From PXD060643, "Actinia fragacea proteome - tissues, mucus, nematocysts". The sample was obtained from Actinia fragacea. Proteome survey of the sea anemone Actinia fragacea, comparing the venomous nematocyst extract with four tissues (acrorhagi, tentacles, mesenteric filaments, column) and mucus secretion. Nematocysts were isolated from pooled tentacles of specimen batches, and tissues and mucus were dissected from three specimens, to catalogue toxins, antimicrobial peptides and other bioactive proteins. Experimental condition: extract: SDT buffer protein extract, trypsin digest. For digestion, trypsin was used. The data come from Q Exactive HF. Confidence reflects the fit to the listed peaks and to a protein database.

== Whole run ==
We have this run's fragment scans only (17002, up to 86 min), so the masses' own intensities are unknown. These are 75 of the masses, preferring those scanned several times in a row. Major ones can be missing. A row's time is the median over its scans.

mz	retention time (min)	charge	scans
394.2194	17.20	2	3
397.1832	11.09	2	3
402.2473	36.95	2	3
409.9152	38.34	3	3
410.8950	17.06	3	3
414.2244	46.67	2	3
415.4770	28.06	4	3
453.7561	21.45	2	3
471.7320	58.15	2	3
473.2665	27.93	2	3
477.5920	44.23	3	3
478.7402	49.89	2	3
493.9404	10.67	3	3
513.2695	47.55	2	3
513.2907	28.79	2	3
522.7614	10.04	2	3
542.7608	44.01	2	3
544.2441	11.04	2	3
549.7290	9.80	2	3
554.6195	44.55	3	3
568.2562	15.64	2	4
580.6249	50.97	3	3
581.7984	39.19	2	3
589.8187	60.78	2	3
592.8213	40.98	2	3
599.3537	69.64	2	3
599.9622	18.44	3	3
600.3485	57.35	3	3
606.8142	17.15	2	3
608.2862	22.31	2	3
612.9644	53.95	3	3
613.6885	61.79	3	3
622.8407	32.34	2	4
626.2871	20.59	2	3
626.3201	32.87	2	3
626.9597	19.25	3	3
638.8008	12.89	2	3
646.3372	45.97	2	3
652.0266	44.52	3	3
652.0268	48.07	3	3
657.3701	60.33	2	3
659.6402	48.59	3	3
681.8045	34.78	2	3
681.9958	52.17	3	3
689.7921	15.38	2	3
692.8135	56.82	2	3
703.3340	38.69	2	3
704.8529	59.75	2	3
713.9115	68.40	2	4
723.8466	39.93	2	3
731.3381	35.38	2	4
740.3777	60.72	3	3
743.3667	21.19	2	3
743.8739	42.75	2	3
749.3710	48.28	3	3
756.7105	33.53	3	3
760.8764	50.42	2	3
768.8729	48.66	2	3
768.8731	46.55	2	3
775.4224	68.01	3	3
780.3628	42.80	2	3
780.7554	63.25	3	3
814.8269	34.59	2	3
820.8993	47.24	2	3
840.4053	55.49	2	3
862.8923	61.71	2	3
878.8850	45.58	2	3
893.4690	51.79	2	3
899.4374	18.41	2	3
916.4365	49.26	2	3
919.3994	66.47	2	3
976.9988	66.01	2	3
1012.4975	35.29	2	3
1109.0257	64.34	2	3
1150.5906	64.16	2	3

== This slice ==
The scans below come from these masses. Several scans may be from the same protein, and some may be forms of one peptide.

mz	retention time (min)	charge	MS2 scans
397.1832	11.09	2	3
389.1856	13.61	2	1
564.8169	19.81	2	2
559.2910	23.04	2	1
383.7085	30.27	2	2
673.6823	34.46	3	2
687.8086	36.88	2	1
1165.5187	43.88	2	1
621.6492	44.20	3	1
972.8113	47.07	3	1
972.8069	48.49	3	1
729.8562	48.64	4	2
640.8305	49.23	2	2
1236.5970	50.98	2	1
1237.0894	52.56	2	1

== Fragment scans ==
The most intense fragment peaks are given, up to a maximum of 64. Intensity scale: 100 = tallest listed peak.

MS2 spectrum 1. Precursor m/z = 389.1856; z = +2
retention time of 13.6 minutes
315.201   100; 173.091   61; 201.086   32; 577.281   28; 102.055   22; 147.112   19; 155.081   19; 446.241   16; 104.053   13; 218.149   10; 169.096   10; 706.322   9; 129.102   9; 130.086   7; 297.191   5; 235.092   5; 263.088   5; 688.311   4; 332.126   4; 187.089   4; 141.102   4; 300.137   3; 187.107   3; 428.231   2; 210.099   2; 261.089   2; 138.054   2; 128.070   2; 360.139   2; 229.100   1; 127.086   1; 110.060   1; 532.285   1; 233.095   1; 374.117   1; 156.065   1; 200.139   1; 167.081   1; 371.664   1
Top candidate: AEMMPAK
ID confidence: 0.99
Matched peaks:
  147.112 y1
  218.149 y2
  315.201 y3
  446.241 y4
  577.281 y5
  706.322 y6
  201.086 b2
  332.126 b3
  129.102 y1-H2O
  130.086 y1-NH3
  200.139 y2-H2O
  297.191 y3-H2O
  428.231 y4-H2O
  688.311 y6-H2O
  173.091 a2
  141.102 int. PA-CO
  169.096 int. PA
  229.100 int. MP
  233.095 int. EM-CO
  235.092 int. MM-CO
  261.089 int. EM
  263.088 int. MM
  300.137 int. MPA
  360.139 int. MMP
  102.055 imm E
  104.053 imm M

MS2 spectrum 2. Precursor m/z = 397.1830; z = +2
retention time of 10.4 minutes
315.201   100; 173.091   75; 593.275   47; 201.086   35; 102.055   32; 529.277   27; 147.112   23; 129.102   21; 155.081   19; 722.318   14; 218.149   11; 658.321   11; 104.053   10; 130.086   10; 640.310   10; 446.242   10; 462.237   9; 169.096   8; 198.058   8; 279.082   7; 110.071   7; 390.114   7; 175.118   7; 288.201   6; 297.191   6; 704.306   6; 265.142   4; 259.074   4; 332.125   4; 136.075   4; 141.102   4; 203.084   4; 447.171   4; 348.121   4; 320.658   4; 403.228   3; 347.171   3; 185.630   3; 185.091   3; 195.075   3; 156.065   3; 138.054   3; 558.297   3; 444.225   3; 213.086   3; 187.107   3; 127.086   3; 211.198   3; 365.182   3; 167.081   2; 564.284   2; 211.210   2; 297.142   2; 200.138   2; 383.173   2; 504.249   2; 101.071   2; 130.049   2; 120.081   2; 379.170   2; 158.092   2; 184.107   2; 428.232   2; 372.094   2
Relative to scan 1, the neutral mass is about 15.99 Da heavier. Recurring here: scan 1's b2, b3, y1, y2 and y3. Shifted by that mass: scan 1's y4 to 462.237, y5 to 593.275, y6 to 722.318.
Top candidate: AEMM[+15.9949]PAK
ID confidence: 0.65
Lower-ranked matches: AEM[+15.9949]MPAK - 0.35
Matched peaks, taking the likeliest candidate:
  147.112 y1
  218.149 y2
  315.201 y3
  462.237 y4
  593.275 y5
  297.142 y5²⁺
  722.318 y6
  201.086 b2
  332.125 b3
  129.102 y1-H2O
  130.086 y1-NH3
  200.138 y2-H2O
  297.191 y3-H2O
  444.225 y4-H2O
  529.277 y5-CH4SO
  265.142 y5-CH4SO²⁺
  658.321 y6-CH4SO
  704.306 y6-H2O
  173.091 a2
  365.182 precursor-CH4SO²⁺
  141.102 int. PA-CO
  169.096 int. PA
  279.082 int. MM[+15.9949]
  447.171 int. MM[+15.9949]PA
  102.055 imm E
  104.053 imm M

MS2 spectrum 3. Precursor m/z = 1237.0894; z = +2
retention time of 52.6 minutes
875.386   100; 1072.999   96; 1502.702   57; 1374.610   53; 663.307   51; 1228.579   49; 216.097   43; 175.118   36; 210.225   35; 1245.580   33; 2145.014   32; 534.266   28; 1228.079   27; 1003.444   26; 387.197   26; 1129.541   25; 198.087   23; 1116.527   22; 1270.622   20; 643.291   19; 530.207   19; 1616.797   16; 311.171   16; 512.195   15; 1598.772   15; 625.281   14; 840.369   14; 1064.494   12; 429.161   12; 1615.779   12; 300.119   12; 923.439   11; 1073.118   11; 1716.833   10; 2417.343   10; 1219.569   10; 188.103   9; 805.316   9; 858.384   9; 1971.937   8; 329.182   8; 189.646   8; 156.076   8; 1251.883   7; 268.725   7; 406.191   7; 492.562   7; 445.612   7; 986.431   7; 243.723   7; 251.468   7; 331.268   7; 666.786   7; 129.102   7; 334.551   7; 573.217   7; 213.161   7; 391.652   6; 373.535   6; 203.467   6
Top candidate: NTLPSDETIKQ[+0.9840]ELQPDEFPDR
ID confidence: 0.99
Matched peaks:
  175.118 y1
  387.197 y3
  534.266 y4
  663.307 y5
  875.386 y7
  1003.444 y8
  1116.527 y9
  1245.580 y10
  1374.610 y11
  1502.702 y12
  1615.779 y13
  1716.833 y14
  923.439 y15²⁺
  1072.999 y18²⁺
  1129.541 y19²⁺
  216.097 b2
  329.182 b3
  858.384 b8
  1598.772 b14
  1064.494 y18-NH3²⁺
  198.087 b2-H2O
  311.171 b3-H2O
  840.369 b8-H2O
  188.103 a2
  1228.079 precursor-H2O²⁺
  1228.579 precursor-NH3²⁺
  300.119 int. PSD
  429.161 int. PSDE
  530.207 int. PSDET
  643.291 int. PSDETI

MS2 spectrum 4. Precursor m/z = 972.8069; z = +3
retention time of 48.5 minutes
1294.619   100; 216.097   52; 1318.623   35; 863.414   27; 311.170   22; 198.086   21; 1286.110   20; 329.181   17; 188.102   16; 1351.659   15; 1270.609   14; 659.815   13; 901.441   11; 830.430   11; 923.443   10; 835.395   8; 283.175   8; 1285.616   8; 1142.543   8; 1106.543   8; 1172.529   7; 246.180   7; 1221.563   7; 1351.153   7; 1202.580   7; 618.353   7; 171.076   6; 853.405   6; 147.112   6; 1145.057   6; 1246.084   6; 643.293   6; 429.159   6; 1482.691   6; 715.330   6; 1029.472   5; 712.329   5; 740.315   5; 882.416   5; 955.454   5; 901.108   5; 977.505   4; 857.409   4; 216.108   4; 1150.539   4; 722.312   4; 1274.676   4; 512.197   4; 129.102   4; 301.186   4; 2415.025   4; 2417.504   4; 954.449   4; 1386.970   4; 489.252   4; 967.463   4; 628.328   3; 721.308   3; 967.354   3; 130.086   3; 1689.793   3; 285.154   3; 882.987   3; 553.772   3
Compared with scan 3, the neutral mass is about 443.23 Da heavier. Recurring here: scan 3's b2 and b3. Shifted by that mass: scan 3's y1 to 618.353 (y5 here), y3 to 830.430 (y7 here), y4 to 977.505 (y8 here), y5 to 1106.543 (y9 here), y7 to 1318.623 (y11 here).
Top candidate: NTLPSDETIKQELQ[+0.9840]PDEFPDRSEVK
ID confidence: 0.85
Lower-ranked matches: NTLPSDETIKQ[+0.9840]ELQPDEFPDRSEVK - 0.10
Matched peaks, taking the likeliest candidate:
  147.112 y1
  246.180 y2
  618.353 y5
  830.430 y7
  977.505 y8
  489.252 y8²⁺
  1106.543 y9
  553.772 y9²⁺
  1221.563 y10
  1318.623 y11
  659.815 y11²⁺
  1689.793 y14
  1145.057 y19²⁺
  1202.580 y20²⁺
  1246.084 y21²⁺
  1294.619 y22²⁺
  863.414 y22³⁺
  1351.153 y23²⁺
  901.108 y23³⁺
  216.097 b2
  329.181 b3
  129.102 y1-H2O
  130.086 y1-NH3
  715.330 y12-H2O²⁺
  1285.616 y22-H2O²⁺
  1286.110 y22-NH3²⁺
  198.086 b2-H2O
  311.170 b3-H2O
  740.315 b7-NH3
  954.449 b9-NH3
  188.102 a2
  301.186 a3
  429.159 int. PSDE
  643.293 int. PSDETI
  901.441 y23³⁺+i
  1351.659 y23²⁺+i

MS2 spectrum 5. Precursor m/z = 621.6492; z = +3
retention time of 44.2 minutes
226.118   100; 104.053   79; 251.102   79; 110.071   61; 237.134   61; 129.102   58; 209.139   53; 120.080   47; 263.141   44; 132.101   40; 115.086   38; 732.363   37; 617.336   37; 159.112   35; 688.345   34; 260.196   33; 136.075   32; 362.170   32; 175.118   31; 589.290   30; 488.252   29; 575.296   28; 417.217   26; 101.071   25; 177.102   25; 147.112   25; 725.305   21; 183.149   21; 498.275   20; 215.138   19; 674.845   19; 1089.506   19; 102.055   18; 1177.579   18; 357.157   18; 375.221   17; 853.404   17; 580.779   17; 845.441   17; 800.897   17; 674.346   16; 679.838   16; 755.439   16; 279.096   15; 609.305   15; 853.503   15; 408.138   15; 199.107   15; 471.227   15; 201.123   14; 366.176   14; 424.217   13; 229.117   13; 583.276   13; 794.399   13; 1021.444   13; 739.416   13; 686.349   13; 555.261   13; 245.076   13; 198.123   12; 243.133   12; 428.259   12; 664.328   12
Top candidate: HVETEEKNPLPTPQML
ID confidence: 0.99
Matched peaks:
  132.101 y1
  263.141 y2
  488.252 y4
  686.349 y6
  237.134 b2
  366.176 b3
  725.305 b6
  853.404 b7
  1177.579 b10
  688.345 b12²⁺
  800.897 b14²⁺
  471.227 y4-NH3
  580.779 b10-NH3²⁺
  209.139 a2
  357.157 int. PQM
  424.217 int. PTPQ
  555.261 int. PTPQM
  101.071 imm Q
  102.055 imm E
  104.053 imm M
  110.071 imm H

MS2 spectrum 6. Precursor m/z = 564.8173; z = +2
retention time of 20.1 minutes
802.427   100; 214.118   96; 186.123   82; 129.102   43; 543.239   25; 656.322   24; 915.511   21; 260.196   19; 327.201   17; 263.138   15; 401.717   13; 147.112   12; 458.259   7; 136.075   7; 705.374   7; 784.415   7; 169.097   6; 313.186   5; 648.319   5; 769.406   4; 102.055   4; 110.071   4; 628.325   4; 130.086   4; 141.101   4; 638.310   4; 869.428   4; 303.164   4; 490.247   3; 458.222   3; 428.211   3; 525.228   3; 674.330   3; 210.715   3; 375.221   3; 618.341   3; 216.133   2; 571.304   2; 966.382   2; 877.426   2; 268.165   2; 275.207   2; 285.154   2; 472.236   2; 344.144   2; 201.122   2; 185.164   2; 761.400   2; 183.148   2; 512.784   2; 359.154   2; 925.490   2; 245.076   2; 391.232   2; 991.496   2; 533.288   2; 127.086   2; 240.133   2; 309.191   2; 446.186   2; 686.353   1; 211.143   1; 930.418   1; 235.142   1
Top candidate: NVIPSKDDIK
ID confidence: 0.99
Matched peaks:
  147.112 y1
  260.196 y2
  375.221 y3
  490.247 y4
  618.341 y5
  705.374 y6
  802.427 y7
  401.717 y7²⁺
  915.511 y8
  458.259 y8²⁺
  214.118 b2
  327.201 b3
  869.428 b8
  129.102 y1-H2O
  130.086 y1-NH3
  472.236 y4-H2O
  784.415 y7-H2O
  309.191 b3-H2O
  186.123 a2
  183.148 int. IP-CO
  211.143 int. IP
  216.133 int. SK
  313.186 int. PSK
  344.144 int. DDI
  359.154 int. KDD
  428.211 int. PSKD
  446.186 int. SKDD
  543.239 int. PSKDD
  656.322 int. PSKDDI
Probable second peptide in the scan: KVDDLNEDLDEEKK [z=3] - y2 275.207, b4 458.222, y4 533.288, b5 571.304, y5 648.319, y6 761.400

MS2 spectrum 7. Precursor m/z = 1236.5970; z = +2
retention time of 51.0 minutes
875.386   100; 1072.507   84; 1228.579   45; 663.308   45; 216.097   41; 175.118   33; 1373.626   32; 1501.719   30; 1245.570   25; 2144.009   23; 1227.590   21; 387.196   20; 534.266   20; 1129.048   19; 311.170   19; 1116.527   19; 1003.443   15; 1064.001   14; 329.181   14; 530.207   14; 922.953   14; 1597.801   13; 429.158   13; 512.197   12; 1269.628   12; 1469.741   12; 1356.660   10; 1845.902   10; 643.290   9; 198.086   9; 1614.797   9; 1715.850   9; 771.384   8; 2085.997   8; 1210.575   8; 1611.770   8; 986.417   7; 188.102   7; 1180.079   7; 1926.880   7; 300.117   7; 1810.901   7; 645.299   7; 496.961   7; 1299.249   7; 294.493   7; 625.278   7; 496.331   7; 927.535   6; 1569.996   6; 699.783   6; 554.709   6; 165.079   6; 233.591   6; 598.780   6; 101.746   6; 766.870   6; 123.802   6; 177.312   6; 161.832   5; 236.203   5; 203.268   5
Compared with scan 3, this peptide measures about 0.98 Da lighter. Recurring here: scan 3's y1, y3, y4, y5, y7, y8, y9 and y10. Moved by the same mass: that scan's b14 to 1597.801, y11 to 1373.626, y12 to 1501.719, y13 to 1614.797, y14 to 1715.850.
Top candidate: NTLPSDETIKQELQPDEFPDR
ID confidence: 0.99
Matched peaks:
  175.118 y1
  387.196 y3
  534.266 y4
  663.308 y5
  875.386 y7
  1003.443 y8
  1116.527 y9
  1245.570 y10
  1373.626 y11
  1501.719 y12
  1614.797 y13
  1715.850 y14
  922.953 y15²⁺
  2144.009 y18
  1072.507 y18²⁺
  1129.048 y19²⁺
  216.097 b2
  329.181 b3
  1356.660 b12
  1469.741 b13
  1597.801 b14
  2085.997 b18
  645.299 y5-H2O
  986.417 y8-NH3
  1064.001 y18-NH3²⁺
  198.086 b2-H2O
  311.170 b3-H2O
  188.102 a2
  1227.590 precursor-H2O²⁺
  300.117 int. PSD
  429.158 int. PSDE
  530.207 int. PSDET
  643.290 int. PSDETI

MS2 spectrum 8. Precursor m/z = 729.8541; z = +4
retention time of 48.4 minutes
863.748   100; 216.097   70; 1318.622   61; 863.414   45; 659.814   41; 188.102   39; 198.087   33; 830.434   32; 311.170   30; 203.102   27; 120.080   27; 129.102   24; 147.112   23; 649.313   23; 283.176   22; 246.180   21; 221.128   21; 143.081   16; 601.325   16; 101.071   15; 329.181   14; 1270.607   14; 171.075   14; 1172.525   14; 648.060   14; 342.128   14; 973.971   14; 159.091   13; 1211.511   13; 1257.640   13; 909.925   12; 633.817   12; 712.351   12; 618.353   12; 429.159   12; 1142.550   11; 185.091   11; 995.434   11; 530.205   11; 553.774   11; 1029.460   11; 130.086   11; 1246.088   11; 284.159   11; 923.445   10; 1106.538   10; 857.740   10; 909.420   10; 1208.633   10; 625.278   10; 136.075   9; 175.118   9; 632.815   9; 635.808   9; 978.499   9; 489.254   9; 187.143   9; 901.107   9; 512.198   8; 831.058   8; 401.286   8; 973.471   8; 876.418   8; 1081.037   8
Top candidate: NTLPSDETIKQELQ[+0.9840]PDEFPDRSEVK
ID confidence: 0.45
Lower-ranked matches: NTLPSDETIKQ[+0.9840]ELQPDEFPDRSEVK - 0.45
Matched peaks, taking the likeliest candidate:
  147.112 y1
  246.180 y2
  618.353 y5
  830.434 y7
  489.254 y8²⁺
  1106.538 y9
  553.774 y9²⁺
  1318.622 y11
  659.814 y11²⁺
  909.420 y15²⁺
  973.471 y16²⁺
  649.313 y16³⁺
  1246.088 y21²⁺
  831.058 y21³⁺
  863.414 y22³⁺
  901.107 y23³⁺
  216.097 b2
  329.181 b3
  129.102 y1-H2O
  130.086 y1-NH3
  601.325 y5-NH3
  198.087 b2-H2O
  311.170 b3-H2O
  188.102 a2
  185.091 int. PS
  342.128 int. Q[+0.9840]PD
  429.159 int. PSDE
  530.205 int. PSDET
  101.071 imm Q
  120.080 imm F
  863.748 y22³⁺+i
  909.925 y15²⁺+i
  973.971 y16²⁺+i

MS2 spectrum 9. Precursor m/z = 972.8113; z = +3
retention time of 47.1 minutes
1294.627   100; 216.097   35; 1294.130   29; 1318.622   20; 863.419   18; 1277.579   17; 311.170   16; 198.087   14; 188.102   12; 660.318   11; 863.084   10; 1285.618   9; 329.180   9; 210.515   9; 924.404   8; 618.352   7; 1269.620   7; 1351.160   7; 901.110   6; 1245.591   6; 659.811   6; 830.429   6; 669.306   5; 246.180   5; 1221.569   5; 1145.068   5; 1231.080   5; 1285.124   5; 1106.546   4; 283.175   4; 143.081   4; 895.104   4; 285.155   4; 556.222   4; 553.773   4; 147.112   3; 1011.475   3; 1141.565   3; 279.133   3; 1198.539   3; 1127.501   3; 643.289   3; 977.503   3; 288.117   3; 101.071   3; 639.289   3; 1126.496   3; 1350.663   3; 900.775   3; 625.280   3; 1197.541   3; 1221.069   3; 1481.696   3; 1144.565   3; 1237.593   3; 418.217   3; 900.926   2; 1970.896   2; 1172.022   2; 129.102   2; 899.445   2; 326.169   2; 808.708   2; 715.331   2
Top candidate: NTLPSDETIKQELQPDEFPDRSEVK as its M+1 isotope
ID confidence: 0.60
Lower-ranked matches: NTLPSDETIKQELQ[+0.9840]PDEFPDRSEVK - 0.15; NTLPSDETIKQ[+0.9840]ELQPDEFPDRSEVK - 0.10; something else - 0.15
Matched peaks, taking the likeliest candidate:
  147.112 y1
  246.180 y2
  618.352 y5
  830.429 y7
  977.503 y8
  1106.546 y9
  553.773 y9²⁺
  1221.569 y10
  1318.622 y11
  659.811 y11²⁺
  1144.565 y19²⁺
  1245.591 y21²⁺
  1294.130 y22²⁺
  863.084 y22³⁺
  1350.663 y23²⁺
  900.775 y23³⁺
  216.097 b2
  329.180 b3
  129.102 y1-H2O
  715.331 y12-NH3²⁺
  1285.124 y22-H2O²⁺
  1285.618 y22-NH3²⁺
  198.087 b2-H2O
  311.170 b3-H2O
  188.102 a2
  643.289 int. PSDETI
  101.071 imm Q
  660.318 y11²⁺+i
  863.419 y22³⁺+i
  901.110 y23³⁺+i
  1145.068 y19²⁺+i
  1294.627 y22²⁺+i
  1351.160 y23²⁺+i

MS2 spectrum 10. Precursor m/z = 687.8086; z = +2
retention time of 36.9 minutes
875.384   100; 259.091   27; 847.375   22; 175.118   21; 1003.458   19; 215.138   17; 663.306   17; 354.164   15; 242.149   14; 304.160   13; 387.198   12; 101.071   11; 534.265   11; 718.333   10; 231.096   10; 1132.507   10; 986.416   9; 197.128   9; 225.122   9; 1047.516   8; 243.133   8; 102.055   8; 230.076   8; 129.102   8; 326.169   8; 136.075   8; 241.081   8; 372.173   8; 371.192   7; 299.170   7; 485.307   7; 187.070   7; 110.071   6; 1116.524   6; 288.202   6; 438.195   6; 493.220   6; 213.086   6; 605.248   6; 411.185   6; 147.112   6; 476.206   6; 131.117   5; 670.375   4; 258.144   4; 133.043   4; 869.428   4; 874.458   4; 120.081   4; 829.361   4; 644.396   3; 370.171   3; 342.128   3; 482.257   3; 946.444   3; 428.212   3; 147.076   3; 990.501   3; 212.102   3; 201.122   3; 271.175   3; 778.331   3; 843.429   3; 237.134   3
Compared with scan 3, this peptide measures about 1098.56 Da lighter. The peaks in common include scan 3's y1, y3, y4, y5, y7 and y9.
Top candidate: Q[+0.9840]ELQPDEFPDR
ID confidence: 0.90
Matched peaks:
  175.118 y1
  387.198 y3
  534.265 y4
  663.306 y5
  778.331 y6
  875.384 y7
  438.195 y7²⁺
  1116.524 y9
  259.091 b2
  372.173 b3
  370.171 y3-NH3
  986.416 y8-NH3
  493.220 y8-H2O²⁺
  241.081 b2-H2O
  354.164 b3-H2O
  102.055 a1
  231.096 a2
  213.086 int. PD
  215.138 int. EL-CO
  225.122 int. EL-H2O
  242.149 int. LQ
  243.133 int. EL
  342.128 int. PDE
  371.192 int. ELQ
  101.071 imm Q
  120.081 imm F

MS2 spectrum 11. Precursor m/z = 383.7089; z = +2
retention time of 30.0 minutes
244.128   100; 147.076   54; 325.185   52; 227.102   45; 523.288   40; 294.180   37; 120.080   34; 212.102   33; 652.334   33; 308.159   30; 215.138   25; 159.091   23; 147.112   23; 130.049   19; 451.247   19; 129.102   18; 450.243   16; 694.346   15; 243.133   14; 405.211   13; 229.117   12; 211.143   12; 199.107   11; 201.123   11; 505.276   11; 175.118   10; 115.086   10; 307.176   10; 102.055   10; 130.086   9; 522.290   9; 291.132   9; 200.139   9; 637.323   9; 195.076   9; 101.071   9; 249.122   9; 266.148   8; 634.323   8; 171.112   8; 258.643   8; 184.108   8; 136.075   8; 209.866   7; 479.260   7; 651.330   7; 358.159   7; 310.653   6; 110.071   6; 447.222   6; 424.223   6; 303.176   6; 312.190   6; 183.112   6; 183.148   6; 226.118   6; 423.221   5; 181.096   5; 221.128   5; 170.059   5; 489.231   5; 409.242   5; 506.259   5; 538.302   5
Top candidate: NPLPTPQ
ID confidence: 0.90
Matched peaks:
  147.076 y1
  244.128 y2
  212.102 b2
  325.185 b3
  523.288 b5
  130.049 y1-NH3
  226.118 y2-H2O
  227.102 y2-NH3
  195.076 b2-NH3
  307.176 b3-H2O
  308.159 b3-NH3
  405.211 b4-NH3
  505.276 b5-H2O
  506.259 b5-NH3
  184.108 a2
  171.112 int. PT-CO
  181.096 int. PT-H2O
  183.148 int. PL-CO
  199.107 int. PT
  211.143 int. PL
  294.180 int. LPT-H2O
  312.190 int. LPT
  409.242 int. PLPT
  101.071 imm Q

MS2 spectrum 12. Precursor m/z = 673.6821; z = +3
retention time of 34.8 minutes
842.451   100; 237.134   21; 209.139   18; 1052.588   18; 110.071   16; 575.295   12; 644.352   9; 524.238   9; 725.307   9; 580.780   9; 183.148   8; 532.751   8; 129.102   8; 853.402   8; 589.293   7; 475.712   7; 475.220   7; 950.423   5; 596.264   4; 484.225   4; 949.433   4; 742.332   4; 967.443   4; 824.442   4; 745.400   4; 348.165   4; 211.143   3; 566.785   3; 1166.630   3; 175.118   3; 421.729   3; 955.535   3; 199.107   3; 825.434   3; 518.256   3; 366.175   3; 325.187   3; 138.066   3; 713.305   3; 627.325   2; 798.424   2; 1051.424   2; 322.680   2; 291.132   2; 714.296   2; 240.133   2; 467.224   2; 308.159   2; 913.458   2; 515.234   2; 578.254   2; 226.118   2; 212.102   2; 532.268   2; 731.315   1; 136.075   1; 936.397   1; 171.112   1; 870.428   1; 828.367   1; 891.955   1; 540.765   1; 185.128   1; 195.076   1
Relative to scan 5, the neutral mass is about 156.10 Da heavier. Recurring here: that scan's b2, b3, b6 and b7. Moved by the same mass: that scan's y4 to 644.352 (y5 here), y6 to 842.451 (y7 here).
Top candidate: HVETEEKNPLPTPQMLR
ID confidence: 0.99
Matched peaks:
  175.118 y1
  644.352 y5
  322.680 y5²⁺
  745.400 y6
  842.451 y7
  421.729 y7²⁺
  955.535 y8
  1052.588 y9
  1166.630 y10
  891.955 y15²⁺
  237.134 b2
  366.175 b3
  467.224 b4
  596.264 b5
  725.307 b6
  853.402 b7
  967.443 b8
  484.225 b8²⁺
  532.751 b9²⁺
  589.293 b10²⁺
  627.325 y5-NH3
  824.442 y7-H2O
  348.165 b3-H2O
  578.254 b5-H2O
  949.433 b8-H2O
  950.423 b8-NH3
  475.220 b8-H2O²⁺
  475.712 b8-NH3²⁺
  524.238 b9-NH3²⁺
  580.780 b10-NH3²⁺
  209.139 a2
  171.112 int. PT-CO
  183.148 int. PL-CO
  199.107 int. PT
  211.143 int. PL
  212.102 int. NP
  226.118 int. PQ
  325.187 int. NPL
  110.071 imm H

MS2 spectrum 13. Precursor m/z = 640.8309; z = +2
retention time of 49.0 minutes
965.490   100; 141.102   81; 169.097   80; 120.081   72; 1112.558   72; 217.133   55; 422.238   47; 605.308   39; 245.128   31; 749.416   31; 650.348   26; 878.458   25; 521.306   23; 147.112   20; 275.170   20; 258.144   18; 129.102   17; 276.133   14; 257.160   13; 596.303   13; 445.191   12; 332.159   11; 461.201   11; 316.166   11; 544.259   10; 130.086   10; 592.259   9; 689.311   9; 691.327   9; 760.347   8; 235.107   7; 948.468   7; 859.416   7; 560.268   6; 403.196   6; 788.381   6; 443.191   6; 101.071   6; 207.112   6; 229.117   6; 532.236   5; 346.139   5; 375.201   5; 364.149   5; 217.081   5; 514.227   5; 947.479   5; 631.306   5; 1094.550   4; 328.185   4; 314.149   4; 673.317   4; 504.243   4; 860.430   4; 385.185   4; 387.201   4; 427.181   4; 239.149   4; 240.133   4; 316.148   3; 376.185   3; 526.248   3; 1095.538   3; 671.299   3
Top candidate: APFSEVEVFQK
ID confidence: 0.99
Matched peaks:
  147.112 y1
  275.170 y2
  422.238 y3
  521.306 y4
  650.348 y5
  749.416 y6
  878.458 y7
  965.490 y8
  1112.558 y9
  605.308 y10²⁺
  169.097 b2
  316.166 b3
  403.196 b4
  532.236 b5
  631.306 b6
  760.347 b7
  859.416 b8
  129.102 y1-H2O
  130.086 y1-NH3
  257.160 y2-H2O
  258.144 y2-NH3
  947.479 y8-H2O
  948.468 y8-NH3
  1094.550 y9-H2O
  1095.538 y9-NH3
  596.303 y10-H2O²⁺
  385.185 b4-H2O
  514.227 b5-H2O
  141.102 a2
  375.201 a4
  504.243 a5
  207.112 int. FS-CO
  217.081 int. SE
  217.133 int. PF-CO
  229.117 int. EV
  235.107 int. FS
  245.128 int. PF
  276.133 int. FQ
  314.149 int. PFS-H2O
  316.148 int. SEV
  328.185 int. VEV
  332.159 int. PFS
  346.139 int. FSE-H2O
  364.149 int. FSE
  376.185 int. EVF
  445.191 int. SEVE
  461.201 int. PFSE
  560.268 int. PFSEV
  689.311 int. PFSEVE
  101.071 imm Q
  120.081 imm F

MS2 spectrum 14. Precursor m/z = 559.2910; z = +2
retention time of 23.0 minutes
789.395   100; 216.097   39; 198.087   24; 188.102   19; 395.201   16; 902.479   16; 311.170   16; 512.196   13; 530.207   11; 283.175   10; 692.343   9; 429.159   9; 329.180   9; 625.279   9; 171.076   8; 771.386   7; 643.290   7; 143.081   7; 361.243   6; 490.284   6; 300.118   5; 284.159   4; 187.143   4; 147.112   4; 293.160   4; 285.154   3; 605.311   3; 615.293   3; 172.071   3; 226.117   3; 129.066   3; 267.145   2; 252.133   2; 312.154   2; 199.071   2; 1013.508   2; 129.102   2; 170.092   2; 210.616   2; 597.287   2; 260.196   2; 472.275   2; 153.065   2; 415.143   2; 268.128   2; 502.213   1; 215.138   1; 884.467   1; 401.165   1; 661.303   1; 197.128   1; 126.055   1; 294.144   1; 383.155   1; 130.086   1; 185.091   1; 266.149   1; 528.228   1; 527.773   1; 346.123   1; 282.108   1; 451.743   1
Against scan 7, this peptide measures about 1354.61 Da lighter. Shared peaks include that scan's b2 and b3. Moved by the same mass, divided by the ion's charge: that scan's y12 to 147.112 (y1 here), y14 to 361.243 (y3 here), y18 to 789.395 (y7 here), y18²⁺ to 395.201 (y7²⁺ here), y19²⁺ to 451.743 (y8²⁺ here).
Top candidate: NTLPSDETIK
ID confidence: 0.99
Matched peaks:
  147.112 y1
  260.196 y2
  361.243 y3
  490.284 y4
  605.311 y5
  692.343 y6
  789.395 y7
  395.201 y7²⁺
  902.479 y8
  451.743 y8²⁺
  216.097 b2
  329.180 b3
  129.102 y1-H2O
  130.086 y1-NH3
  472.275 y4-H2O
  771.386 y7-H2O
  884.467 y8-H2O
  198.087 b2-H2O
  199.071 b2-NH3
  311.170 b3-H2O
  312.154 b3-NH3
  188.102 a2
  185.091 int. PS
  187.143 int. TL-CO
  197.128 int. TL-H2O
  215.138 int. TL
  282.108 int. PSD-H2O
  300.118 int. PSD
  346.123 int. DET
  429.159 int. PSDE
  530.207 int. PSDET
  643.290 int. PSDETI

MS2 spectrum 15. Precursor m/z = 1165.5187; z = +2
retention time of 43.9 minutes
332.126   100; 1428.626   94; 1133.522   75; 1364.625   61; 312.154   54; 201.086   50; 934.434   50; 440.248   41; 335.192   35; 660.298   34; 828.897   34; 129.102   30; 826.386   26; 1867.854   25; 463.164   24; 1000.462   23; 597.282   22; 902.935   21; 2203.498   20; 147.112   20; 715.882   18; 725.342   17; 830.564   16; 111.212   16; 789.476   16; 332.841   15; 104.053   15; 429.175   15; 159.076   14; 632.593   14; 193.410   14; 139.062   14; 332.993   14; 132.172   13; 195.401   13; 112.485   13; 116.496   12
Top candidate: AEMMPDVKPDM[+15.9949]SGVTQFDSTK
ID confidence: 0.90
Matched peaks:
  147.112 y1
  335.192 y3
  597.282 y5
  725.342 y6
  826.386 y7
  1428.626 y13
  1867.854 y17
  934.434 y17²⁺
  201.086 b2
  332.126 b3
  463.164 b4
  129.102 y1-H2O
  1364.625 y13-CH4SO
  1133.522 precursor-CH4SO²⁺
  312.154 int. PDV
  440.248 int. PDVK
  104.053 imm M

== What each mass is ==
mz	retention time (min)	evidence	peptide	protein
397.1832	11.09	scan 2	AEMM[+15.9949]PAK (site uncertain)	Microtubule-associated protein futsch-like (A0A6P8ICI1)
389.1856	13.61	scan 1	AEMMPAK	Microtubule-associated protein futsch-like (A0A6P8ICI1)
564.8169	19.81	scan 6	NVIPSKDDIK	Microtubule-associated protein futsch-like (A0A6P8ICI1)
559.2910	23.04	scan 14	NTLPSDETIK	Microtubule-associated protein futsch-like (A0A6P8ICI1)
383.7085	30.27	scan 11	NPLPTPQ	Microtubule-associated protein futsch-like (A0A6P8ICI1)
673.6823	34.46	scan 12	HVETEEKNPLPTPQMLR	Microtubule-associated protein futsch-like (A0A6P8ICI1)
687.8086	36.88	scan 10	Q[+0.9840]ELQPDEFPDR	Microtubule-associated protein futsch-like (A0A6P8ICI1)
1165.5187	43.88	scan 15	AEMMPDVKPDM[+15.9949]SGVTQFDSTK	Microtubule-associated protein futsch-like (A0A6P8ICI1)
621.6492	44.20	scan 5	HVETEEKNPLPTPQML	Microtubule-associated protein futsch-like (A0A6P8ICI1)
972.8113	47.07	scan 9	NTLPSDETIKQELQPDEFPDRSEVK as its M+1 isotope (modification uncertain)	Microtubule-associated protein futsch-like (A0A6P8ICI1)
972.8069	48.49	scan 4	NTLPSDETIKQELQ[+0.9840]PDEFPDRSEVK (site uncertain)	Microtubule-associated protein futsch-like (A0A6P8ICI1)
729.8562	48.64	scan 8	NTLPSDETIKQELQ[+0.9840]PDEFPDRSEVK (site uncertain)	Microtubule-associated protein futsch-like (A0A6P8ICI1)
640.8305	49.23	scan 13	APFSEVEVFQK	Microtubule-associated protein futsch-like (A0A6P8ICI1)
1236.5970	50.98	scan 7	NTLPSDETIKQELQPDEFPDR	Microtubule-associated protein futsch-like (A0A6P8ICI1)
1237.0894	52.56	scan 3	NTLPSDETIKQ[+0.9840]ELQPDEFPDR	Microtubule-associated protein futsch-like (A0A6P8ICI1)

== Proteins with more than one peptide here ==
- Scans 1, 2, 3, 4, 5, 6, 7, 8, 9, 10, 11, 12, 13, 14 and 15: 11 peptides of Microtubule-associated protein futsch-like (LOC116298974, A0A6P8ICI1, Actinia tenebrosa). These scans cover residues 28-52, 83-93, 115-135, 174-197 and 297-306 of its 348 residues.